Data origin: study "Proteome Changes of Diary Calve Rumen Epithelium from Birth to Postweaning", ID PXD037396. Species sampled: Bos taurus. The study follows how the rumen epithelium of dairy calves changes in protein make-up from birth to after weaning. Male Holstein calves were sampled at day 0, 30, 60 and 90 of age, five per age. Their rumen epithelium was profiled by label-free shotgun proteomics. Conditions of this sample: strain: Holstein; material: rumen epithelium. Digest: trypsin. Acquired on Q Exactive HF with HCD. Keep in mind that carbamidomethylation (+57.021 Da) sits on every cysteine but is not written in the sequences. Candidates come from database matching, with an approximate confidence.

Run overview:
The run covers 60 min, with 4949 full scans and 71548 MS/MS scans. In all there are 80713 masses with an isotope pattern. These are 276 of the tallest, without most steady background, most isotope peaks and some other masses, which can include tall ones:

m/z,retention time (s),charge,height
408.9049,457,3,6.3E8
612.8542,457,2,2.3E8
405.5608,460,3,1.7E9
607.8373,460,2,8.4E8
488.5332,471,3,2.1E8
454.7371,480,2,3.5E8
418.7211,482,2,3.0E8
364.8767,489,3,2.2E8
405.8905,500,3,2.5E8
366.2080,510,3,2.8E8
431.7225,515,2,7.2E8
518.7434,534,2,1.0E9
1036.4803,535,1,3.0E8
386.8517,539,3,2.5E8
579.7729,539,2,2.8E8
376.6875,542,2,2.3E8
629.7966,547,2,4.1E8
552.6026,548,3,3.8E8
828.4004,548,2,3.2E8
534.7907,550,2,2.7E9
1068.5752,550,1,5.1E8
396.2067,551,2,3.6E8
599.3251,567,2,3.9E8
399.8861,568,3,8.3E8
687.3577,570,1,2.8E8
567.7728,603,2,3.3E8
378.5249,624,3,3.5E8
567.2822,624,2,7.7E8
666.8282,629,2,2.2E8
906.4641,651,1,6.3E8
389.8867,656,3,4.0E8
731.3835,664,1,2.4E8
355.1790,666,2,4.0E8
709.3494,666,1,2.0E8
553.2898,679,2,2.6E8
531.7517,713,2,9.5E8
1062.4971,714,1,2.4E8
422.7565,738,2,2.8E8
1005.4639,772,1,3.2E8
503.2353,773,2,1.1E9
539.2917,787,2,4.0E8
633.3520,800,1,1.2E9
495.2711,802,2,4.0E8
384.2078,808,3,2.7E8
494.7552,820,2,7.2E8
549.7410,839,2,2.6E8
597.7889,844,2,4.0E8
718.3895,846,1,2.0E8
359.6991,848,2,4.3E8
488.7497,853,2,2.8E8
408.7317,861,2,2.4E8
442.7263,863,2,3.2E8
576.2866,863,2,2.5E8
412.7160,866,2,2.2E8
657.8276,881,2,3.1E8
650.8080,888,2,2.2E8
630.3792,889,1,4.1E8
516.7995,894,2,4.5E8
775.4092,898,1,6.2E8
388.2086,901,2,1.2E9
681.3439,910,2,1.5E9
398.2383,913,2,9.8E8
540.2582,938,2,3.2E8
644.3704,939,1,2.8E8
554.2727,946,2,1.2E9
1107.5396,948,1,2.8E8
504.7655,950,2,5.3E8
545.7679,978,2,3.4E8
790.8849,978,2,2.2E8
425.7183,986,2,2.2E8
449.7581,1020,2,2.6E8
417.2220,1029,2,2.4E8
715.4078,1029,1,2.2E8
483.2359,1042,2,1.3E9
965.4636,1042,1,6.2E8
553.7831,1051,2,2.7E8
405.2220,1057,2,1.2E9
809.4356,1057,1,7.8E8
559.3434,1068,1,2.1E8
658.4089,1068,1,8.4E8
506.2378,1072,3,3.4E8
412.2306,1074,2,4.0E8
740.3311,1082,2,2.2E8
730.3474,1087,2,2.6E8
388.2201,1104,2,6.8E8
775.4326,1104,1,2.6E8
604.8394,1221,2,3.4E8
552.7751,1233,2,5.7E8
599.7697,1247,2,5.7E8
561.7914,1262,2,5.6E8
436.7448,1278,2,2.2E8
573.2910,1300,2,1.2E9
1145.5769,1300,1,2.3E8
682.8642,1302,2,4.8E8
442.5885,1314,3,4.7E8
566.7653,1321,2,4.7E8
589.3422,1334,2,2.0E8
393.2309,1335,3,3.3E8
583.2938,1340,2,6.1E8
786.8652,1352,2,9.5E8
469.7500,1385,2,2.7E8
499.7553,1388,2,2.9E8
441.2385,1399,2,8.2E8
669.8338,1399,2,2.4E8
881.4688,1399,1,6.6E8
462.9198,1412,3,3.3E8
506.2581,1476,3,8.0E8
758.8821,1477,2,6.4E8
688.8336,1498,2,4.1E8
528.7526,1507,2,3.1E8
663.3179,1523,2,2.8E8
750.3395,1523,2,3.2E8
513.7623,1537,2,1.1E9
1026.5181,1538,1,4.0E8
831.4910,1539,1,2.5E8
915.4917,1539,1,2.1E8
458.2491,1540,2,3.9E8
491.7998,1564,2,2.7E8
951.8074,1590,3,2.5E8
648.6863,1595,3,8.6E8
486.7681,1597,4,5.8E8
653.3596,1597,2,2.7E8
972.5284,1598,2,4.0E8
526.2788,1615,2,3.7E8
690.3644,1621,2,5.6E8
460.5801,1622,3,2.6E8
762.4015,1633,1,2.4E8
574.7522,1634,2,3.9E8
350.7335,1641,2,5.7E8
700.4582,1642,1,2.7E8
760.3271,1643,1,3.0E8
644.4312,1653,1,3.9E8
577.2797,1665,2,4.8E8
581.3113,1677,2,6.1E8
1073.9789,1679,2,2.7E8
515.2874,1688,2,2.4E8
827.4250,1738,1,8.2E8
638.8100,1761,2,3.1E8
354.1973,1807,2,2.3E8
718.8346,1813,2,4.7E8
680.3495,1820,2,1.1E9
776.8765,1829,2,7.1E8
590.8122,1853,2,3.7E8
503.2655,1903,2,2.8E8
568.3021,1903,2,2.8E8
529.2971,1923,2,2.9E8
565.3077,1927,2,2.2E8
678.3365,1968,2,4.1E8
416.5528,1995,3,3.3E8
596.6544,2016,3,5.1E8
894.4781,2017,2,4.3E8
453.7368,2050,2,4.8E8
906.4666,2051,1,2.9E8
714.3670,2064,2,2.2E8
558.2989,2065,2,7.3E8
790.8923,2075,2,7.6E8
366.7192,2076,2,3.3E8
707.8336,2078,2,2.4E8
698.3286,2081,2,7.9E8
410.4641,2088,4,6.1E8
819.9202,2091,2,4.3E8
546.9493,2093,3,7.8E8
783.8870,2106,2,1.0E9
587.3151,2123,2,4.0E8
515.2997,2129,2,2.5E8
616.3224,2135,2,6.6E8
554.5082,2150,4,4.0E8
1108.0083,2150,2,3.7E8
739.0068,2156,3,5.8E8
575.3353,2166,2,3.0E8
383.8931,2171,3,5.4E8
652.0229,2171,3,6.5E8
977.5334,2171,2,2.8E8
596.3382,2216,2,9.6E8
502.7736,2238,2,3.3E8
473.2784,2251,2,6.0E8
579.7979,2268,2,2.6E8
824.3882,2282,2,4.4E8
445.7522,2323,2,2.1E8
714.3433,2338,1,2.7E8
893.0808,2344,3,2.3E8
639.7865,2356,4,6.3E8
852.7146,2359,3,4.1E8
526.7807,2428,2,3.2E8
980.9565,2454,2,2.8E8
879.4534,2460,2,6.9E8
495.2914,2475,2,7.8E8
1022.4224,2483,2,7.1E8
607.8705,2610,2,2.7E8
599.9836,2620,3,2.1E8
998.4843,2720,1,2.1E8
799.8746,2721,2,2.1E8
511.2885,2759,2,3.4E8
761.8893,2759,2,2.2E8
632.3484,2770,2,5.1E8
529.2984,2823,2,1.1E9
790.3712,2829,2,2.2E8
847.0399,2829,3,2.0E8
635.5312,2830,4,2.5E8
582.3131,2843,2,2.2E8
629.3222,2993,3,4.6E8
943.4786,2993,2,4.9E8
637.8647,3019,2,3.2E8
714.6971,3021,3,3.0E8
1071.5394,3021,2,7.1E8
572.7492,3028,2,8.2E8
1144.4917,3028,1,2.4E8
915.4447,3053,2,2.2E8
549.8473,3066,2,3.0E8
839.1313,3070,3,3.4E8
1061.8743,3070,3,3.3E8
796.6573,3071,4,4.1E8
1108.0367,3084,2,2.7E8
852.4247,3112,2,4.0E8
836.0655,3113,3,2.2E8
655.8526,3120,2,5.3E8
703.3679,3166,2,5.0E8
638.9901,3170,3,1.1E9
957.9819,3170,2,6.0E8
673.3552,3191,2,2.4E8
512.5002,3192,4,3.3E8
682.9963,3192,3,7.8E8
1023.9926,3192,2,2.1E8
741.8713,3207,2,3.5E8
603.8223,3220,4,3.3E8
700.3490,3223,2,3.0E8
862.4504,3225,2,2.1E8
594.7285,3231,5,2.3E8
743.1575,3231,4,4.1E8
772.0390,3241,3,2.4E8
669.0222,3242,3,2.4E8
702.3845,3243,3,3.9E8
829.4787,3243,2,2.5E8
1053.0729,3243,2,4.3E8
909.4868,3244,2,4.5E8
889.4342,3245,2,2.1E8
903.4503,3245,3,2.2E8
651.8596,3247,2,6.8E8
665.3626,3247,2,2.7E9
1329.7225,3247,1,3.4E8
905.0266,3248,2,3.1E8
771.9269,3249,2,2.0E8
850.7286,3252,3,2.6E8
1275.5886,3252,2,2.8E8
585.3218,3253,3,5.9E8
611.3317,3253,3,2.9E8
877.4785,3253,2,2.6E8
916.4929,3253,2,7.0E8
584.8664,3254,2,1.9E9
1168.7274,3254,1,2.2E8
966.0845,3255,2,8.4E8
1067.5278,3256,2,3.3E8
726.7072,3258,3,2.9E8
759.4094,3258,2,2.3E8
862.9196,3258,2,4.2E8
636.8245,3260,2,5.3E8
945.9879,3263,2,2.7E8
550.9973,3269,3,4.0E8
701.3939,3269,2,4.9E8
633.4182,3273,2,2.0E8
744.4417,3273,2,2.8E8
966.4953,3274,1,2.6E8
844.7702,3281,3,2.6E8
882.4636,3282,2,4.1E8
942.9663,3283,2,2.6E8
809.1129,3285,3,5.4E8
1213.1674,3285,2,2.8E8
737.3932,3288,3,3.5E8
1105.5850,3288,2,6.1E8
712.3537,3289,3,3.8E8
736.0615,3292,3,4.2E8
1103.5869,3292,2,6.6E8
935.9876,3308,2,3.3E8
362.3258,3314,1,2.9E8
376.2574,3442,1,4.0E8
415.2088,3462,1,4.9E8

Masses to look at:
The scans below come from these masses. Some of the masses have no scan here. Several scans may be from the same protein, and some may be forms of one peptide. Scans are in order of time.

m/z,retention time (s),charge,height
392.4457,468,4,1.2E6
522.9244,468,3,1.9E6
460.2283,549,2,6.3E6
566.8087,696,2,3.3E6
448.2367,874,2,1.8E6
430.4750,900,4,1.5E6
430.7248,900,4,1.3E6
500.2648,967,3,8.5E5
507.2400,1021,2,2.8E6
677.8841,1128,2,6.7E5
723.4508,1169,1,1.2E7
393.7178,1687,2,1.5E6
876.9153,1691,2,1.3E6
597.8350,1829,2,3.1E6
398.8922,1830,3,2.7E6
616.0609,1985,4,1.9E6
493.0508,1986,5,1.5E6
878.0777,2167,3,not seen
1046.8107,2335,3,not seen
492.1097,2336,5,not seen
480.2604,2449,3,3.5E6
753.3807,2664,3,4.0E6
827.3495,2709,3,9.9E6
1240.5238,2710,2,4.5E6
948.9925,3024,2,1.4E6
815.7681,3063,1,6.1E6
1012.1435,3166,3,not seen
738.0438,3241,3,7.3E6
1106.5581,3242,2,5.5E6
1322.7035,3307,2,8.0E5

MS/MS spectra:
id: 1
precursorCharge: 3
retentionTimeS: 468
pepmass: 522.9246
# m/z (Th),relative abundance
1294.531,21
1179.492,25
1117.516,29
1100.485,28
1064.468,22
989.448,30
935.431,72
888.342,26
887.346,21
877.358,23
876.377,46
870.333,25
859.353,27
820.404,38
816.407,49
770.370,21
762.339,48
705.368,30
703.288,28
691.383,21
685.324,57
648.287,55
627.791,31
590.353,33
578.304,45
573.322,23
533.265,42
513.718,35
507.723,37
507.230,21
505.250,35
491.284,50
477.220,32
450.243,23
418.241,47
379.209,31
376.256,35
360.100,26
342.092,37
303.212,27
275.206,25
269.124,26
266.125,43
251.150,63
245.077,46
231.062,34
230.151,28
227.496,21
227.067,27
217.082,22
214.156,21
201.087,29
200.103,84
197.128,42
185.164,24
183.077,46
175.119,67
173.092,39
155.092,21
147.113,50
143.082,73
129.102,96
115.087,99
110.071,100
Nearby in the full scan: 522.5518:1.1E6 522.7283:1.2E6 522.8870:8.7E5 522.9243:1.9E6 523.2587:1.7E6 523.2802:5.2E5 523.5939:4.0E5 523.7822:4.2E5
Possible peptides:
* AQLHQINNDDDRK	0.99
Source protein: Calcium-activated chloride channel regulator 2 (CLCA2, A0A3Q1LZW2)
Ions assigned: y1 147.113, y2 303.212, y3 418.241, y4 533.265, y5 648.287, y6 762.339, y7 876.377, y8 989.448, y9 1117.516, y10++ 627.791, b2 200.103, b4 450.243, b5 578.304, b6 691.383, y1-H2O 129.102, y7-NH3 859.353, y9-NH3 1100.485, b2-NH3 183.077, internal-QLH 379.209, immonium H 110.071

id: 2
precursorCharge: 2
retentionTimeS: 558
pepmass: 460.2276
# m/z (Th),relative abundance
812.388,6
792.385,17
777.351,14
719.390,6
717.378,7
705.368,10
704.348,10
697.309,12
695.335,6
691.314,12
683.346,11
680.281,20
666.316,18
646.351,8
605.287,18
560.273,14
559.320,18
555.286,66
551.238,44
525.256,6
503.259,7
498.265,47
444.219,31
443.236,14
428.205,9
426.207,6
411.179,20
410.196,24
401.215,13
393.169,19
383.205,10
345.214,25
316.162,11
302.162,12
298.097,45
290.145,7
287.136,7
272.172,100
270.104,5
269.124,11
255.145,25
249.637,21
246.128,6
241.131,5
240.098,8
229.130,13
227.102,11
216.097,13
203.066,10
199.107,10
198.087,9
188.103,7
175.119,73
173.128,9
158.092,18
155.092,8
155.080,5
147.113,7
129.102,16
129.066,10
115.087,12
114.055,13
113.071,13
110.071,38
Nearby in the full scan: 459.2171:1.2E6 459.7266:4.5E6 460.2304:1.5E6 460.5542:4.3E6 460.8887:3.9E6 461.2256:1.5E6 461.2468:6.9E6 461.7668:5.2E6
Possible peptides:
* NTVTVDDR	0.95
Source protein: Calcium-activated chloride channel regulator 2 (CLCA2, A0A3Q1LZW2)
Ions assigned: y1 175.119, y2 290.145, y5 605.287, y6 704.348, b2 216.097, y1-NH3 158.092, b2-H2O 198.087, a2 188.103

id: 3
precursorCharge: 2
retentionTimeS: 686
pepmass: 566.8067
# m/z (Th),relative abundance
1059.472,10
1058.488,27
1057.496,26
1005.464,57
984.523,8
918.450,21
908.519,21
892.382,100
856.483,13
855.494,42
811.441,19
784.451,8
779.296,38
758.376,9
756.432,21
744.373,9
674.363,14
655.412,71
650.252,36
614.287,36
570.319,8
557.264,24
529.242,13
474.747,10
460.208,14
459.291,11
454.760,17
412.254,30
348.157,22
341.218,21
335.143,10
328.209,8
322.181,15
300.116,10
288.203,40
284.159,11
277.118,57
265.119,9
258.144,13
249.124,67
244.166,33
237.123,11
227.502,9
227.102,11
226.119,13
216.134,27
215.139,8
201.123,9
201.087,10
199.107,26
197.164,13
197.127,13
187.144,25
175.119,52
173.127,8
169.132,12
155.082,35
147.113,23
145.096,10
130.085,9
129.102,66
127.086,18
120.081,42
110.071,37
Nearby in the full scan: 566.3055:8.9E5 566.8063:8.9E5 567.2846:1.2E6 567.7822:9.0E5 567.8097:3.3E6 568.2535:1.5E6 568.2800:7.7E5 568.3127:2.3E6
Possible peptides:
* FEAEPVSKPK isolated at M+1	0.99
Source protein: CD2-associated protein (CD2AP, A0A3Q1N369)
Ions assigned: y1 147.113, y2 244.166, y4 459.291, y6 655.412, y6++ 328.209, y7 784.451, y8 855.494, y9 984.523, b2 277.118, b3 348.157, y1-H2O 129.102, y1-NH3 130.085, a2 249.124, internal-PVS 284.159, internal-PVSK 412.254, immonium F 120.081

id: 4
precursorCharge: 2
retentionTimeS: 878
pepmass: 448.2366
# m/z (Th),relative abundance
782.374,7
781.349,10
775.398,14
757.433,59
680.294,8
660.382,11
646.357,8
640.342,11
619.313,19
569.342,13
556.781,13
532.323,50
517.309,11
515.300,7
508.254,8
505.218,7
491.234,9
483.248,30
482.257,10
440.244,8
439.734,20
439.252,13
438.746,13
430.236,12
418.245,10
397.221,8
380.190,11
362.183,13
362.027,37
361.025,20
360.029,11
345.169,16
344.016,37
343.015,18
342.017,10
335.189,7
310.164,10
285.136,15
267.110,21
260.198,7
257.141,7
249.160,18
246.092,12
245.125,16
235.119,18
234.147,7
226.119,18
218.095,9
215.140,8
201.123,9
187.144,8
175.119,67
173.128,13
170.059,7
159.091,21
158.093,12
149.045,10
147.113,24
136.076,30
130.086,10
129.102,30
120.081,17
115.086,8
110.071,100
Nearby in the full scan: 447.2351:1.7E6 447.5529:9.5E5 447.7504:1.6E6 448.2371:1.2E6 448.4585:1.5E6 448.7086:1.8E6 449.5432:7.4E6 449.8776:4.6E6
Possible peptides:
* YIHFTSK	0.98
Source protein: Calcium-activated chloride channel regulator 2 (CLCA2, A0A3Q1LZW2)
Ions assigned: y1 147.113, y2 234.147, y3 335.189, y4 482.257, y5 619.313, y5++ 310.164, y1-H2O 129.102, y1-NH3 130.086, a2 249.160, immonium H 110.071, immonium F 120.081, immonium Y 136.076

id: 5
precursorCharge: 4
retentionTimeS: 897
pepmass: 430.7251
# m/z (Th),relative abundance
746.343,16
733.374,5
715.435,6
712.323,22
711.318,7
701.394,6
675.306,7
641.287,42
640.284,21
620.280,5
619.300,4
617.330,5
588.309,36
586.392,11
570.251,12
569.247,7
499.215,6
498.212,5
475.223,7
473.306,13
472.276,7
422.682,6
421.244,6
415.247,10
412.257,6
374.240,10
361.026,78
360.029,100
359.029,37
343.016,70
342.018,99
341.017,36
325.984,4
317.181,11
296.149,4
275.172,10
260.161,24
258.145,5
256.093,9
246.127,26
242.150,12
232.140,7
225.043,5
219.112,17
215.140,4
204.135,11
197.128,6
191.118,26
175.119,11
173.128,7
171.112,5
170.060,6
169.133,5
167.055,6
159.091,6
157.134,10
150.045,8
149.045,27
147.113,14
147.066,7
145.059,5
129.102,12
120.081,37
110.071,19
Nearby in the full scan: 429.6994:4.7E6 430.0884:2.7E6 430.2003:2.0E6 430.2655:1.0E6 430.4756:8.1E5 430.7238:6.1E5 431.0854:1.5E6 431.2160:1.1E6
Possible peptides: not identified

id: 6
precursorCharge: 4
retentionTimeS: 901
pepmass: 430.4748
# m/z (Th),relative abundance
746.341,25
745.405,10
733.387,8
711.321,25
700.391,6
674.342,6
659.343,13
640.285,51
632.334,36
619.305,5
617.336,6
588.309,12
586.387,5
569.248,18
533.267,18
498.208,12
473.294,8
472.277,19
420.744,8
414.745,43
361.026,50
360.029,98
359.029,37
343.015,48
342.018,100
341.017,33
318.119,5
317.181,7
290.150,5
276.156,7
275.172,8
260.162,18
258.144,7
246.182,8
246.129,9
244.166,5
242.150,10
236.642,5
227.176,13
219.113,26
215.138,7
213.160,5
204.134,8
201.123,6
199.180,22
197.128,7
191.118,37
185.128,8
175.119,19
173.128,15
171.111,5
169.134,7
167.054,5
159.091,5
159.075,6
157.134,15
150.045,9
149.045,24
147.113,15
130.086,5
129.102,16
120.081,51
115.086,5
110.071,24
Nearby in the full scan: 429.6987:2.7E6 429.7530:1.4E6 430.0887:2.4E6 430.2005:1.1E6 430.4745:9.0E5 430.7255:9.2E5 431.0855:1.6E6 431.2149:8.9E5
Possible peptides:
* HWIGCGAHLSKPVEK	0.60
Source protein: Small ribosomal subunit protein bS16m (MRPS16, P82915), if the peptide is right
Ions assigned: y1 147.113, y2 276.156, y4 472.277, y4++ 236.642, y1-H2O 129.102, y1-NH3 130.086, y2-H2O 258.144, immonium H 110.071, immonium W 159.091

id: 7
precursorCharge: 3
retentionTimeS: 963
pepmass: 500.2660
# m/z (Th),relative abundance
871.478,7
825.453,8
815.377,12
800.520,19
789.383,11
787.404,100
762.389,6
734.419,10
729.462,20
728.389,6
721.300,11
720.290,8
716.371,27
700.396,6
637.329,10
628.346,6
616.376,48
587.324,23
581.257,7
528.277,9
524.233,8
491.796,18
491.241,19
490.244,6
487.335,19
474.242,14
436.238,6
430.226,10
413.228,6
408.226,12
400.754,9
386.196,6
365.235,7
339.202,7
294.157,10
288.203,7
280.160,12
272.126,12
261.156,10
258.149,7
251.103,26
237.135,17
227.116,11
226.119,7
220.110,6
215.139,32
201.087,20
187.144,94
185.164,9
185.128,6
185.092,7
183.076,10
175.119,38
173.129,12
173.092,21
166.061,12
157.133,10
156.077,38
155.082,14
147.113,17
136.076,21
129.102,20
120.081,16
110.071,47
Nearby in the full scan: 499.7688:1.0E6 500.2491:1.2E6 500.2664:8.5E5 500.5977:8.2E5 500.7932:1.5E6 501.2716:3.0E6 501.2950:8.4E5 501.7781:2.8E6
Possible peptides:
* VHVNHSPSISTLAH	0.80
Source protein: Calcium-activated chloride channel regulator 2 (CLCA2, A0A3Q1LZW2), if the peptide is right
Ions assigned: y1 156.077, y2 227.116, y5 528.277, y7 728.389, y8 825.453, y8++ 413.228, b2 237.135, b5++ 294.157, b7++ 386.196, immonium H 110.071

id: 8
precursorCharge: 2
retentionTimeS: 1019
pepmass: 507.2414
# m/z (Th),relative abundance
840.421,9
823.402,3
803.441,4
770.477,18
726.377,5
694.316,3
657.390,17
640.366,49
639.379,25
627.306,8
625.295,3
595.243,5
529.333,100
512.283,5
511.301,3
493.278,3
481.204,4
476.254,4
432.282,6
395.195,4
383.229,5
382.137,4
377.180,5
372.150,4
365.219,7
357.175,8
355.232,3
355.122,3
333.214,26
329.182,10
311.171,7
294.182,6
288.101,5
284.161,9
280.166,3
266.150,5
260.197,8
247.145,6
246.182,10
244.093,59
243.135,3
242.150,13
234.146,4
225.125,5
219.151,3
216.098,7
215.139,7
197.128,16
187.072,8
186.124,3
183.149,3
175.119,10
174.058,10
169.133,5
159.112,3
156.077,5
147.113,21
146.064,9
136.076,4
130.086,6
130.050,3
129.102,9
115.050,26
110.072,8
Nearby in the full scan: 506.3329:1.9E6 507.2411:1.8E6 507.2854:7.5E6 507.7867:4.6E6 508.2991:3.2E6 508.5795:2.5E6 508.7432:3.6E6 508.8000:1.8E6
Possible peptides:
* (ac)-MNVDHEVK	0.99
Source protein: Costars family protein ABRACL (ABRACL, Q3ZBN0)
Ions assigned: y1 147.113, y2 246.182, y4 512.283, y5 627.306, y6 726.377, y7 840.421, b1 174.058, b2 288.101, y1-H2O 129.102, y1-NH3 130.086, y7-NH3 823.402, a1 146.064, immonium H 110.072

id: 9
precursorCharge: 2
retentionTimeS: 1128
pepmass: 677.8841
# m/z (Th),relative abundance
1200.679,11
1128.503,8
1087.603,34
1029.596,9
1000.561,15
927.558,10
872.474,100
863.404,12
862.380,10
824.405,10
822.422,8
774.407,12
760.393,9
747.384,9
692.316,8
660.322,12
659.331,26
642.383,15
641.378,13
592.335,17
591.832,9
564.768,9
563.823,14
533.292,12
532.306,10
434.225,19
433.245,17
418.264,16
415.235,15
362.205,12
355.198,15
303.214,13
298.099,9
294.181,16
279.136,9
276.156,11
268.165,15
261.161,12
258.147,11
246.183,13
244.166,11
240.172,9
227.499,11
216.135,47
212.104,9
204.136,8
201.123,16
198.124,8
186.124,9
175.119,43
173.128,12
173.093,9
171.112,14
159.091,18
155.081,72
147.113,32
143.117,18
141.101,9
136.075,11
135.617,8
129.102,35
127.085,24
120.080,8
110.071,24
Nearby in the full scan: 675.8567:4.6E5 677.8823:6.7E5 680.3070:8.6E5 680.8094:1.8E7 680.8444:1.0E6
Possible peptides:
* GPISKPELVGTEK	0.99
Source protein: CD2-associated protein (CD2AP, A0A3Q1N369)
Ions assigned: y1 147.113, y2 276.156, y4 434.225, y5 533.292, y8 872.474, y9 1000.561, y10 1087.603, y11 1200.679, b2 155.081, b3 268.165, b4 355.198, y1-H2O 129.102, y2-H2O 258.147, y11-H2O++ 591.832, y11-NH3++ 592.335, a2 127.085, a3 240.172

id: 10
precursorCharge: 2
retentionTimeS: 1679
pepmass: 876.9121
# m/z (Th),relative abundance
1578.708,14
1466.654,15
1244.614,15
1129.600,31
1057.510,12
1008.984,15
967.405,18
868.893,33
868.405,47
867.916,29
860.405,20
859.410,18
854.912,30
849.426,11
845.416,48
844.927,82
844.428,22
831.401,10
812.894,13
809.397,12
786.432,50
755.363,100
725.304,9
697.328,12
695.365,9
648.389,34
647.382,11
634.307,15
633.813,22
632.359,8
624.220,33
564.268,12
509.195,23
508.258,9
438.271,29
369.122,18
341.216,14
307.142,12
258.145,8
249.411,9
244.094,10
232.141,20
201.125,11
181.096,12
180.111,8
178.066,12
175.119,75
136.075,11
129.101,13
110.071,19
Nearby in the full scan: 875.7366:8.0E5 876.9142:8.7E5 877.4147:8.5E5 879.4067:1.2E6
Possible peptides:
* AGDKDDITEPAVCALR plus a sodium ion in place of a proton (+21.982 Da), site not determined	0.40
Source protein: Junction plakoglobin (JUP, Q8SPJ1), if the peptide is right
Ions assigned: y1 175.119, y7 786.432, y10 1129.600, y11 1244.614, y13++ 755.363, y14++ 812.894, b3 244.094, b5 509.195, b6 624.220, b9 967.405, b15 1578.708, precursor-H2O++ 867.916, precursor-NH3++ 868.405

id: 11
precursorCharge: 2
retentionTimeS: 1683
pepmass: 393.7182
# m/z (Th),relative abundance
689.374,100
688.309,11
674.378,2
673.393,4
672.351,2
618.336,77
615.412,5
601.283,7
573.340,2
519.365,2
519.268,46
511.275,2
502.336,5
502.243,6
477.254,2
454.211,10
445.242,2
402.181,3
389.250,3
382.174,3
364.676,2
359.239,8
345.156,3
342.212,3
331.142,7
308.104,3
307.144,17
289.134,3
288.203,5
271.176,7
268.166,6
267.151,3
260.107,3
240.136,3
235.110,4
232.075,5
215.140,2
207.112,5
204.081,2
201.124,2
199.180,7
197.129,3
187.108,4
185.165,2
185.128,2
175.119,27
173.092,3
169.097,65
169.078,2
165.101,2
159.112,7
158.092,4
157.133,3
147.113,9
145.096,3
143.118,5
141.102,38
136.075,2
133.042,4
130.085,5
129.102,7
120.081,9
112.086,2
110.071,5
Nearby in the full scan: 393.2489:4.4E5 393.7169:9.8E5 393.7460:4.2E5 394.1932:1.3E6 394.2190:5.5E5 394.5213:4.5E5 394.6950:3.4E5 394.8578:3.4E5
Possible peptides:
* PAVCALR	0.99
Source protein: Junction plakoglobin (JUP, Q8SPJ1)
Ions assigned: y1 175.119, y2 288.203, y3 359.239, y4 519.268, y5 618.336, y6 689.374, b2 169.097, b3 268.166, y1-NH3 158.092, y2-NH3 271.176, y3-NH3 342.212, y4-NH3 502.243, y6-NH3 672.351, a2 141.102, internal-AL-CO 157.133, internal-AL 185.128, internal-CA-CO 204.081, internal-CA 232.075, internal-VC 260.107, internal-AVC 331.142, internal-CAL 345.156, internal-AVCA 402.181, immonium R-NH3 112.086, immonium C(cam) 133.042

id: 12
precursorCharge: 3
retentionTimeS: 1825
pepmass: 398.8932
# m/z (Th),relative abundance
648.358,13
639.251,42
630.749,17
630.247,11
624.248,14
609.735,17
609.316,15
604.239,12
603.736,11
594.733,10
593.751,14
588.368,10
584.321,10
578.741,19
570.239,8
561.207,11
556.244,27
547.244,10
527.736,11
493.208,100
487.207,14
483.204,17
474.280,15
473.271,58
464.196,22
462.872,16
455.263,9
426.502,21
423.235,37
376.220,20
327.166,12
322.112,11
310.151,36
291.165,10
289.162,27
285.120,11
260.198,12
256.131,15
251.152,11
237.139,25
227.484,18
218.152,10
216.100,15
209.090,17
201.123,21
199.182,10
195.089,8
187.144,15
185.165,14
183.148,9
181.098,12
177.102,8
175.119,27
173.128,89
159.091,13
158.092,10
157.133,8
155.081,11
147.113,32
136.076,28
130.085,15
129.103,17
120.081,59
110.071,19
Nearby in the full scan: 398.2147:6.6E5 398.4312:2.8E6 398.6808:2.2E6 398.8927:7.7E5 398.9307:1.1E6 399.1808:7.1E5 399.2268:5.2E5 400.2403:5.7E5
Possible peptides:
* TAHLWIPGTAK	0.99
Source protein: Calcium-activated chloride channel regulator 2 (CLCA2, A0A3Q1LZW2)
Ions assigned: y1 147.113, y2 218.152, y4 376.220, y5 473.271, y5++ 237.139, b3 310.151, b4 423.235, b5 609.316, y1-H2O 129.103, y1-NH3 130.085, y2-NH3 201.123, y5-H2O 455.263, b2-H2O 155.081, internal-PGT 256.131, internal-PGTA 327.166, immonium H 110.071, immonium W 159.091

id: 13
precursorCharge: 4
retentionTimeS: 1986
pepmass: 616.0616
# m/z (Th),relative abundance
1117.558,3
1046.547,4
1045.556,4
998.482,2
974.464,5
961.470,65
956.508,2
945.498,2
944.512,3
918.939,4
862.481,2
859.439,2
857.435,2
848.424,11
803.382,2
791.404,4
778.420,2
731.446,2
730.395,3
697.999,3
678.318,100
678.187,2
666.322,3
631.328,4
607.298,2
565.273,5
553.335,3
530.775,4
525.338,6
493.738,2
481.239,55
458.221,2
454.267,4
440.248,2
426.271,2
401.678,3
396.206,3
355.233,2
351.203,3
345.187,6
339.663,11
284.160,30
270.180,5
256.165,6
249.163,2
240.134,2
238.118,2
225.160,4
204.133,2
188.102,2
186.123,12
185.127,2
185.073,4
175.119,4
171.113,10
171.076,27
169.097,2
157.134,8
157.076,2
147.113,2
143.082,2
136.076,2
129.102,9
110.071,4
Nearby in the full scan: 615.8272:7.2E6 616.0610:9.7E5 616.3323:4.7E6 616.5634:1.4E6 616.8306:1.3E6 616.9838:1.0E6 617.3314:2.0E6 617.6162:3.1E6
Possible peptides:
* AIGKPSAPQSHEVDLQHWEFGK	0.90
Source protein: Tankyrase 1 binding protein 1 (TNKS1BP1, A0A3Q1N4H7)
Ions assigned: y1 147.113, y2 204.133, y3 351.203, y5 666.322, y6 803.382, y15++ 918.939, y18+++ 697.999, b2 185.127, y1-H2O 129.102, y2-H2O 186.123, a2 157.134, immonium H 110.071

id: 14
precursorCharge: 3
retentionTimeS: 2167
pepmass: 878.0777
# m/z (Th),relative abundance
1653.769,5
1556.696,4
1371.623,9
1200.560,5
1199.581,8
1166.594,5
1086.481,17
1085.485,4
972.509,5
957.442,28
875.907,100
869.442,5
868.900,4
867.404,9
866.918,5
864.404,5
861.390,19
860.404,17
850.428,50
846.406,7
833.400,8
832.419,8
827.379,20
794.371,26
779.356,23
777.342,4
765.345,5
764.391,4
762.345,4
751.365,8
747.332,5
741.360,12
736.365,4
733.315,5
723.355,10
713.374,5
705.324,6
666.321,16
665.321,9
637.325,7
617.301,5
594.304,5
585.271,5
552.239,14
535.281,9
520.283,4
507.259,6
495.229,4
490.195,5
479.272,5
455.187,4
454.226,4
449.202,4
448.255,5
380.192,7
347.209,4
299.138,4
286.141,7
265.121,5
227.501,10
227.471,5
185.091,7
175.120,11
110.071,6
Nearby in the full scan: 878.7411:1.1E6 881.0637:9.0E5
Possible peptides:
* TTTYTQSVPPGQGDLEYQMSTTAR	0.99
Source protein: Junction plakoglobin (JUP, Q8SPJ1)
Ions assigned: y1 175.120, y3 347.209, y4 448.255, y5 535.281, y6 666.321, y7 794.371, y8 957.442, y9 1086.481, y10 1199.581, y12 1371.623, y14 1556.696, y15 1653.769, y15++ 827.379, y16++ 875.907, y7-NH3 777.342, y16-H2O++ 866.918, y16-NH3++ 867.404, b2-H2O 185.091, b3-H2O 286.141, b4-H2O 449.202, b7-H2O 765.345, b8-H2O 864.404, internal-PPGQ 380.192, internal-PGQGD 455.187, internal-PPGQGD 552.239

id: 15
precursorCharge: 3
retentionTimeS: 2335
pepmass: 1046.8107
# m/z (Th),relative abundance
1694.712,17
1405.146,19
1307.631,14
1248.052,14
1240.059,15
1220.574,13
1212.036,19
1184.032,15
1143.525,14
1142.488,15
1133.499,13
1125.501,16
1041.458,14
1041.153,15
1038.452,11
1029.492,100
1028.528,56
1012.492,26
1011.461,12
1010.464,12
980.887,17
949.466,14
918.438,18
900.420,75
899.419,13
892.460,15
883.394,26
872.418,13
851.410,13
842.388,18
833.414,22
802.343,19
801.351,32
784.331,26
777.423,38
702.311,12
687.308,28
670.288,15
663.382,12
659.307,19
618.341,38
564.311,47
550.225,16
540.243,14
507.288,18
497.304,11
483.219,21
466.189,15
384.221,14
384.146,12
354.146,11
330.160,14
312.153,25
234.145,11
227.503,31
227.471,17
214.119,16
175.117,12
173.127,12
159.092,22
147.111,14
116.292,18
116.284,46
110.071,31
Possible peptides:
* VTEWQQTYTYDSGIHSGANTCVPSLSSK and a sodium ion in place of a proton (+21.982 Da), position not fixed by the fragments	0.40
Source protein: Junction plakoglobin (JUP, Q8SPJ1), if the peptide is right
Ions assigned: y1 147.111, y2 234.145, y6 618.341, y12 1220.574, y13 1307.631, y17++ 851.410, y21++ 1133.499, y22++ 1184.032, y23++ 1248.052, y25++ 1405.146, b3 330.160, b14 1694.712, y17-H2O++ 842.388, b3-H2O 312.153, a2 173.127, immonium H 110.071, immonium W 159.092

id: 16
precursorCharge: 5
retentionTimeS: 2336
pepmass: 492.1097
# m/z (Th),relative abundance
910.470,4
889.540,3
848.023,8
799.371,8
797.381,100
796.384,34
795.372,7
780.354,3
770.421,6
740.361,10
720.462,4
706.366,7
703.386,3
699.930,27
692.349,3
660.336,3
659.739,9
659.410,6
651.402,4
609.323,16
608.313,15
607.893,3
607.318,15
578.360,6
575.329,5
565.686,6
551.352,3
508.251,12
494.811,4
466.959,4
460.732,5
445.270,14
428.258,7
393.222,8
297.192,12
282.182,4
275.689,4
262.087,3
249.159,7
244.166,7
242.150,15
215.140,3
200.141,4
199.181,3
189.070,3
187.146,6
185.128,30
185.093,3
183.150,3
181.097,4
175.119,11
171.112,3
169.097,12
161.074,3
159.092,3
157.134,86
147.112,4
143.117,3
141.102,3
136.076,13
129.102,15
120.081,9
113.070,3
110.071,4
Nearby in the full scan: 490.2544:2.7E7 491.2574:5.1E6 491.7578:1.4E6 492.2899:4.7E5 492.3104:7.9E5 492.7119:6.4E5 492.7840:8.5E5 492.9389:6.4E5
Possible peptides:
* ALPAKPALPAKPSLLVPIGPRPPR	0.99
Source protein: Tankyrase 1 binding protein 1 (TNKS1BP1, A0A3Q1N4H7)
Ions assigned: y1 175.119, y8 889.540, y8++ 445.270, y9++ 494.811, y10++ 551.352, y11++ 607.893, y12++ 651.402, y13++ 699.930, y13+++ 466.959, y16++ 848.023, y16+++ 565.686, y19+++ 659.410, b2 185.128, b3 282.182, b6 578.360, a2 157.134, internal-PAK 297.192, y19+++ iso1 659.739

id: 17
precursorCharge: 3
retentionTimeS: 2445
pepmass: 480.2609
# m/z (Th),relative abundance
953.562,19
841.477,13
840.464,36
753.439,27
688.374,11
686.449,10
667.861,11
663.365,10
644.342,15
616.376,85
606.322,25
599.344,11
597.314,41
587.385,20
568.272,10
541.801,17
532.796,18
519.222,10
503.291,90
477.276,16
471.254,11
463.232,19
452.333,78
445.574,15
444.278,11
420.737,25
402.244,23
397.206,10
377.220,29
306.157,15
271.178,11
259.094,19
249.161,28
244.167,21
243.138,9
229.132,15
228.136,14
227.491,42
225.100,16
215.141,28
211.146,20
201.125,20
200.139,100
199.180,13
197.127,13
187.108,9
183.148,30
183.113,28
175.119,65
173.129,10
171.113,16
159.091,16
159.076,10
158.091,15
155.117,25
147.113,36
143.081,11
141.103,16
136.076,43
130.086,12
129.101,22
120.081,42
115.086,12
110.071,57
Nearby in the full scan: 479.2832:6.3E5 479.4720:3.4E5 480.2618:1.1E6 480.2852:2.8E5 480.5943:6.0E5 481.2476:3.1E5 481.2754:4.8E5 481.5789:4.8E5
Possible peptides:
* NLEELSHLTGGLR	0.99
Source protein: Calcium-activated chloride channel regulator 2 (CLCA2, A0A3Q1LZW2)
Ions assigned: y1 175.119, y4 402.244, y5 503.291, y6 616.376, y7 753.439, y7++ 377.220, y8 840.464, y8++ 420.737, y9 953.562, y9++ 477.276, y10++ 541.801, y11++ 606.322, b2 228.136, y1-NH3 158.091, y2-NH3 271.178, y6-NH3 599.344, y10-H2O++ 532.796, y11-H2O++ 597.314, a2 200.139, internal-TG 159.076, internal-GL 171.113, internal-LS-CO 173.129, internal-LS-H2O 183.113, internal-LT-H2O 197.127, internal-LS 201.125, internal-LT 215.141, internal-SH 225.100, internal-EE 259.094, immonium H 110.071

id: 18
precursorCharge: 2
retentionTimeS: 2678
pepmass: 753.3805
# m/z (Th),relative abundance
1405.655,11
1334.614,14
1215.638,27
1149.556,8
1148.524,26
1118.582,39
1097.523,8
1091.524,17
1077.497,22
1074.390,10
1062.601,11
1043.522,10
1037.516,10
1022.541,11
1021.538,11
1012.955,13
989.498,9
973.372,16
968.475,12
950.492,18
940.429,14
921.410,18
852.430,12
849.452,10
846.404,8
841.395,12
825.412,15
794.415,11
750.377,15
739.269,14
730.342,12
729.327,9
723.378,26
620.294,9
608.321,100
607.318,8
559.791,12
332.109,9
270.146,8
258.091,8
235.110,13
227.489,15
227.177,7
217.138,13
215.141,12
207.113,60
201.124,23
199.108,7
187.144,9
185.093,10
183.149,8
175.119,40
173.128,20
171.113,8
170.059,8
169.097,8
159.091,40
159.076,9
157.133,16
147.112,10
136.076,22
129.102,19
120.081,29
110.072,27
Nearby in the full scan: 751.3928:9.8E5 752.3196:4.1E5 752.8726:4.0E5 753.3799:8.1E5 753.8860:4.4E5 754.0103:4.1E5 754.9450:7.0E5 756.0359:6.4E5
Possible peptides:
* SAMPPATVEAFVER isolated at M+1	0.99
Source protein: Calcium-activated chloride channel regulator 2 (CLCA2, A0A3Q1LZW2)
Ions assigned: y1 175.119, y6 750.377, y7 849.452, y8 950.492, y9 1021.538, y10 1118.582, y10++ 559.791, y11 1215.638, y11++ 608.321, b2 159.076, internal-PAT 270.146, immonium F 120.081, y9 iso1 1022.541

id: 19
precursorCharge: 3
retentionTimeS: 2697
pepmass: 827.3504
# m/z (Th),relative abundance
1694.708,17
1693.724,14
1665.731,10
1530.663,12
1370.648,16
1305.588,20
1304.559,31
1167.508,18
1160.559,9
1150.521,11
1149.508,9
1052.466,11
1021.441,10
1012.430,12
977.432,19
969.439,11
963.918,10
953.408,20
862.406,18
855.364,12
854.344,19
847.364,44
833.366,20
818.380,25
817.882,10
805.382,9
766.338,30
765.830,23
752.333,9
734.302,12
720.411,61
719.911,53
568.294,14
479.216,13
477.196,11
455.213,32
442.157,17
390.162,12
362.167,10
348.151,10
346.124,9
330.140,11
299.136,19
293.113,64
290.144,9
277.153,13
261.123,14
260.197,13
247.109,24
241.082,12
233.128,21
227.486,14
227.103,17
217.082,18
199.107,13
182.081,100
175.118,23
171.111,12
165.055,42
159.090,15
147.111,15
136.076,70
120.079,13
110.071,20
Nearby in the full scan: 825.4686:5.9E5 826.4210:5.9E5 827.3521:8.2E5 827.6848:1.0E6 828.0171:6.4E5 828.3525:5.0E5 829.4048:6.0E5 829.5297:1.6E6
Possible peptides:
* YYDFQHVVDHPEYPYSEEY	0.99
Source protein: NADP-dependent oxidoreductase domain-containing protein (LOC527068, A0AAA9SSS7)
Ions assigned: y1 182.081, b3 442.157, b6 854.344, b7 953.408, b8 1052.466, b9 1167.508, b10 1304.559, b12 1530.663, b12++ 765.830, b13 1693.724, b13++ 847.364, b15++ 977.432, y2-H2O 293.113, b9-H2O 1149.508, b16-NH3++ 1012.430, a2 299.136, a13 1665.731, internal-PE-CO 199.107, internal-SE 217.082, internal-PE 227.103, internal-YP-CO 233.128, internal-YP 261.123, internal-SEE 346.124, internal-PYS 348.151, internal-PEY 390.162, internal-PYSE 477.196, immonium H 110.071, immonium F 120.079, immonium Y 136.076, b12++ iso1 766.338, b9-H2O iso1 1150.521

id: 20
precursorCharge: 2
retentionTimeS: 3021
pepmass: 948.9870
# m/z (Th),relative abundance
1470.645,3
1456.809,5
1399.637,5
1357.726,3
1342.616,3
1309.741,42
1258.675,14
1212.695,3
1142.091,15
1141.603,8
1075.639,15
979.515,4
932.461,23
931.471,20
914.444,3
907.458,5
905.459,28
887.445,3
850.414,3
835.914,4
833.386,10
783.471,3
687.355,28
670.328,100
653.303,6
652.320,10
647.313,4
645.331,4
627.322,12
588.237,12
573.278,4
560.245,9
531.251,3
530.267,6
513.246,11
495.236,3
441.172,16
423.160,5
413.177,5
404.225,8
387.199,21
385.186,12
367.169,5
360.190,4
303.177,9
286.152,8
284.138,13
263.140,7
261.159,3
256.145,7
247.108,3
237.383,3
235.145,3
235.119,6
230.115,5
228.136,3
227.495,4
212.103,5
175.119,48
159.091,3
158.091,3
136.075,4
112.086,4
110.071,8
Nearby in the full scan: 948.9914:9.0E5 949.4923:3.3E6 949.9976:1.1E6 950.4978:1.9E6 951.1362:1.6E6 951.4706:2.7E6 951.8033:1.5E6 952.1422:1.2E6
Possible peptides:
* DSTHFPHPLMIYAIVR	0.90
Source protein: Calcium-activated chloride channel regulator 2 (CLCA2, A0A3Q1LZW2)
Ions assigned: y1 175.119, y9 1075.639, y10 1212.695, y11 1309.741, y12 1456.809, b4 441.172, b5 588.237, y1-NH3 158.091, b4-H2O 423.160, a4 413.177, a5 560.245, immonium H 110.071, immonium R-NH3 112.086, immonium Y 136.075

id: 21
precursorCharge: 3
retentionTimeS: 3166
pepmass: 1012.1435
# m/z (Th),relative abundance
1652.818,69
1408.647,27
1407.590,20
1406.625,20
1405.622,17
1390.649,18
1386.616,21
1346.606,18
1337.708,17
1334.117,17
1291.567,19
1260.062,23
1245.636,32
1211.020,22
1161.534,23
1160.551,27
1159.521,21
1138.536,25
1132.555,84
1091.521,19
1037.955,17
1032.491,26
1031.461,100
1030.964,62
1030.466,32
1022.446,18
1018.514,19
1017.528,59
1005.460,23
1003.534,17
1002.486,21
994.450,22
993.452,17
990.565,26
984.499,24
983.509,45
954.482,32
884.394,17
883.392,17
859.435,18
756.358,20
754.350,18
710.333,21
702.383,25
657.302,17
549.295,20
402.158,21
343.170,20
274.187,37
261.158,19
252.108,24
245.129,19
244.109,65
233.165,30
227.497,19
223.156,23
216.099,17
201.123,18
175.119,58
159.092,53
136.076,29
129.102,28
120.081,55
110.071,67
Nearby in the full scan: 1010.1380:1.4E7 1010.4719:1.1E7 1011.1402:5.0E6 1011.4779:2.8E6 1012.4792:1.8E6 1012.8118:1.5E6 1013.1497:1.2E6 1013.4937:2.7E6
Possible peptides:
* WGVFDEYNNEKPFYIN(deam)GQSQIEVTR	0.90
Source protein: Calcium-activated chloride channel regulator 2 (CLCA2, A0A3Q1LZW2)
Ions assigned: y1 175.119, y9 1017.528, y10 1132.555, y11 1245.636, y14 1652.818, y22++ 1346.606, b2 244.109, b3 343.170, b17++ 1037.955, immonium F 120.081, immonium Y 136.076, immonium W 159.092

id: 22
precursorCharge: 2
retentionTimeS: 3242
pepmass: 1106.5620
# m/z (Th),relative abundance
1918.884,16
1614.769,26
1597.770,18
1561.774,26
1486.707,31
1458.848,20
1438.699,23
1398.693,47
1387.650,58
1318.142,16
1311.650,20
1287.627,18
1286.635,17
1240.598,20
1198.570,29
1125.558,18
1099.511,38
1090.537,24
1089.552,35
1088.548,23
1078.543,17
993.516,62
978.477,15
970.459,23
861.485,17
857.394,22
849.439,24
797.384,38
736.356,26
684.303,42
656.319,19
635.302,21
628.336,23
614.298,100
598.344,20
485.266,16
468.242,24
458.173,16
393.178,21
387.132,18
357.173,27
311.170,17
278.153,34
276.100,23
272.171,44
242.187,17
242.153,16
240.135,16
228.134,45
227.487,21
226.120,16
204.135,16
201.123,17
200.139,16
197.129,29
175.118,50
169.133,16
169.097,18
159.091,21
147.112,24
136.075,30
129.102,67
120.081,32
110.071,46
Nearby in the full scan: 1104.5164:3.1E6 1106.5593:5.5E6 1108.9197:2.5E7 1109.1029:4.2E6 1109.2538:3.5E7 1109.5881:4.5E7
Possible peptides:
* IKENIQVFDFELTLEDMK	0.99
Source protein: NADP-dependent oxidoreductase domain-containing protein (LOC527068, A0AAA9SSS7)
Ions assigned: y1 147.112, y2 278.153, y3 393.178, y5 635.302, y6 736.356, y7 849.439, y8 978.477, y9 1125.558, y10 1240.598, y11 1387.650, y12 1486.707, y13 1614.769, b2 242.187, b4 485.266, b5 598.344, y1-H2O 129.102, y13-NH3 1597.770, b4-NH3 468.242, internal-ENI 357.173, immonium F 120.081

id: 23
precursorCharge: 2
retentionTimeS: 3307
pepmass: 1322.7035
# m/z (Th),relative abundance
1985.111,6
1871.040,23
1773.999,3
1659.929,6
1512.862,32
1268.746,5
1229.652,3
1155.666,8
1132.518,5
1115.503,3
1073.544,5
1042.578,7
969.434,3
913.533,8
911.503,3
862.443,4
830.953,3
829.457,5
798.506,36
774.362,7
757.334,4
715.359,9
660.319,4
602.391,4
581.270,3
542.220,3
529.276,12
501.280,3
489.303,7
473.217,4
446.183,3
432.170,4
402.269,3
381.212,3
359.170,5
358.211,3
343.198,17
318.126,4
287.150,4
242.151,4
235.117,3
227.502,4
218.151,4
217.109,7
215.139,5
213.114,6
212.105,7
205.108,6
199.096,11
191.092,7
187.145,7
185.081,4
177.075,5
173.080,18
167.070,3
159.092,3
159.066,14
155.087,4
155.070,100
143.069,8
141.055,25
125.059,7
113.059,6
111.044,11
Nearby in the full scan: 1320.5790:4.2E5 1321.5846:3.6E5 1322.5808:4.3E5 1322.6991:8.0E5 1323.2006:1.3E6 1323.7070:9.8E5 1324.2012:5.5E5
Possible peptides:
* TLQWMNPNFPFLLEDPVLSAIAK	0.99
Source protein: NADP-dependent oxidoreductase domain-containing protein (LOC527068, A0AAA9SSS7)
Ions assigned: y2 218.151, y4 402.269, y5 489.303, y6 602.391, y8 798.506, y9 913.533, y10 1042.578, y11 1155.666, y12 1268.746, y14 1512.862, y15 1659.929, y16 1773.999, y17 1871.040, b2 215.139, b3 343.198, b4 529.276, b5 660.319, b6 774.362, b9 1132.518, b6-NH3 757.334, b9-NH3 1115.503, a2 187.145, a4 501.280, internal-PFL 358.211, internal-PNF 359.170, internal-WMN 432.170, internal-QWM 446.183, internal-NPNF 473.217, immonium W 159.092

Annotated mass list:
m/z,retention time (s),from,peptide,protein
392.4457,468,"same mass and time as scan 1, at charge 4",AQLHQINNDDDRK,CLCA2
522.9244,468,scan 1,AQLHQINNDDDRK,CLCA2
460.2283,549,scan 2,NTVTVDDR,CLCA2
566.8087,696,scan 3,FEAEPVSKPK isolated at M+1,CD2AP
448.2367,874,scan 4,YIHFTSK,CLCA2
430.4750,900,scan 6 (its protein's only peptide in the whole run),HWIGCGAHLSKPVEK (uncertain),"MRPS16, if the peptide is right (rests on one peptide)"
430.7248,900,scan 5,not assigned,-
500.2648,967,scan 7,VHVNHSPSISTLAH (uncertain),"CLCA2, if the peptide is right"
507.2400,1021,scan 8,(ac)-MNVDHEVK,ABRACL
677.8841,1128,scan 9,GPISKPELVGTEK,CD2AP
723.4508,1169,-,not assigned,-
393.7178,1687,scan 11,PAVCALR,JUP
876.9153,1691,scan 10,AGDKDDITEPAVCALR + a sodium ion in place of a proton (+21.982 Da) (site open) (only a guess),"JUP, if the peptide is right"
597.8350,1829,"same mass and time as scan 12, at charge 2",TAHLWIPGTAK,CLCA2
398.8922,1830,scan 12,TAHLWIPGTAK,CLCA2
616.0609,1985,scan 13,AIGKPSAPQSHEVDLQHWEFGK,TNKS1BP1
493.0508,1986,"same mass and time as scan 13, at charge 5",AIGKPSAPQSHEVDLQHWEFGK,TNKS1BP1
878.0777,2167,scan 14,TTTYTQSVPPGQGDLEYQMSTTAR,JUP
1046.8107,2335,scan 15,"VTEWQQTYTYDSGIHSGANTCVPSLSSK, carrying a sodium ion in place of a proton (+21.982 Da) at an undetermined site (only a guess)","JUP, if the peptide is right"
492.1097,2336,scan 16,ALPAKPALPAKPSLLVPIGPRPPR,TNKS1BP1
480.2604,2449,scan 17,NLEELSHLTGGLR,CLCA2
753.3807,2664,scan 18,SAMPPATVEAFVER isolated at M+1,CLCA2
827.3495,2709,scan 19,YYDFQHVVDHPEYPYSEEY,NADP-dependent oxidoreductase domain-containing protein (A0AAA9SSS7)
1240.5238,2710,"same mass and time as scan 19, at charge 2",YYDFQHVVDHPEYPYSEEY,NADP-dependent oxidoreductase domain-containing protein (A0AAA9SSS7)
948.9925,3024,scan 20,DSTHFPHPLMIYAIVR,CLCA2
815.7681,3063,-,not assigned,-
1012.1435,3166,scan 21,WGVFDEYNNEKPFYIN(deam)GQSQIEVTR,CLCA2
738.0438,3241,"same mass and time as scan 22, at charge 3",IKENIQVFDFELTLEDMK,NADP-dependent oxidoreductase domain-containing protein (A0AAA9SSS7)
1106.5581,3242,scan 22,IKENIQVFDFELTLEDMK,NADP-dependent oxidoreductase domain-containing protein (A0AAA9SSS7)
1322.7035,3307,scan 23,TLQWMNPNFPFLLEDPVLSAIAK,NADP-dependent oxidoreductase domain-containing protein (A0AAA9SSS7)

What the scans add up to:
- Scans 1, 2, 4, 12, 17, 18, 20 and 21: 8 peptides of Calcium-activated chloride channel regulator 2 (CLCA2, A0A3Q1LZW2). These scans cover residues 217-223, 250-274, 441-453, 531-543, 591-598, 640-650 and 679-708 of its 1022 residues. Scan 7 may belong here too.
- Scans 3 and 9: 2 peptides of CD2-associated protein (CD2AP, A0A3Q1N369). These scans cover residues 347-359 and 439-448 of its 637 residues.
- Scans 11 and 14: 2 peptides of Junction plakoglobin (JUP, Q8SPJ1). These scans cover residues 58-81 and 454-460 of its 745 residues. Scans 10 and 15 may belong here too.
- Scans 13 and 16: 2 peptides of Tankyrase 1 binding protein 1 (TNKS1BP1, A0A3Q1N4H7). These scans cover residues 46-69 and 928-949 of its 1774 residues.
- Scans 19, 22 and 23: 3 peptides of NADP-dependent oxidoreductase domain-containing protein (LOC527068, A0AAA9SSS7). These scans cover residues 224-246, 277-294 and 305-323 of its 323 residues.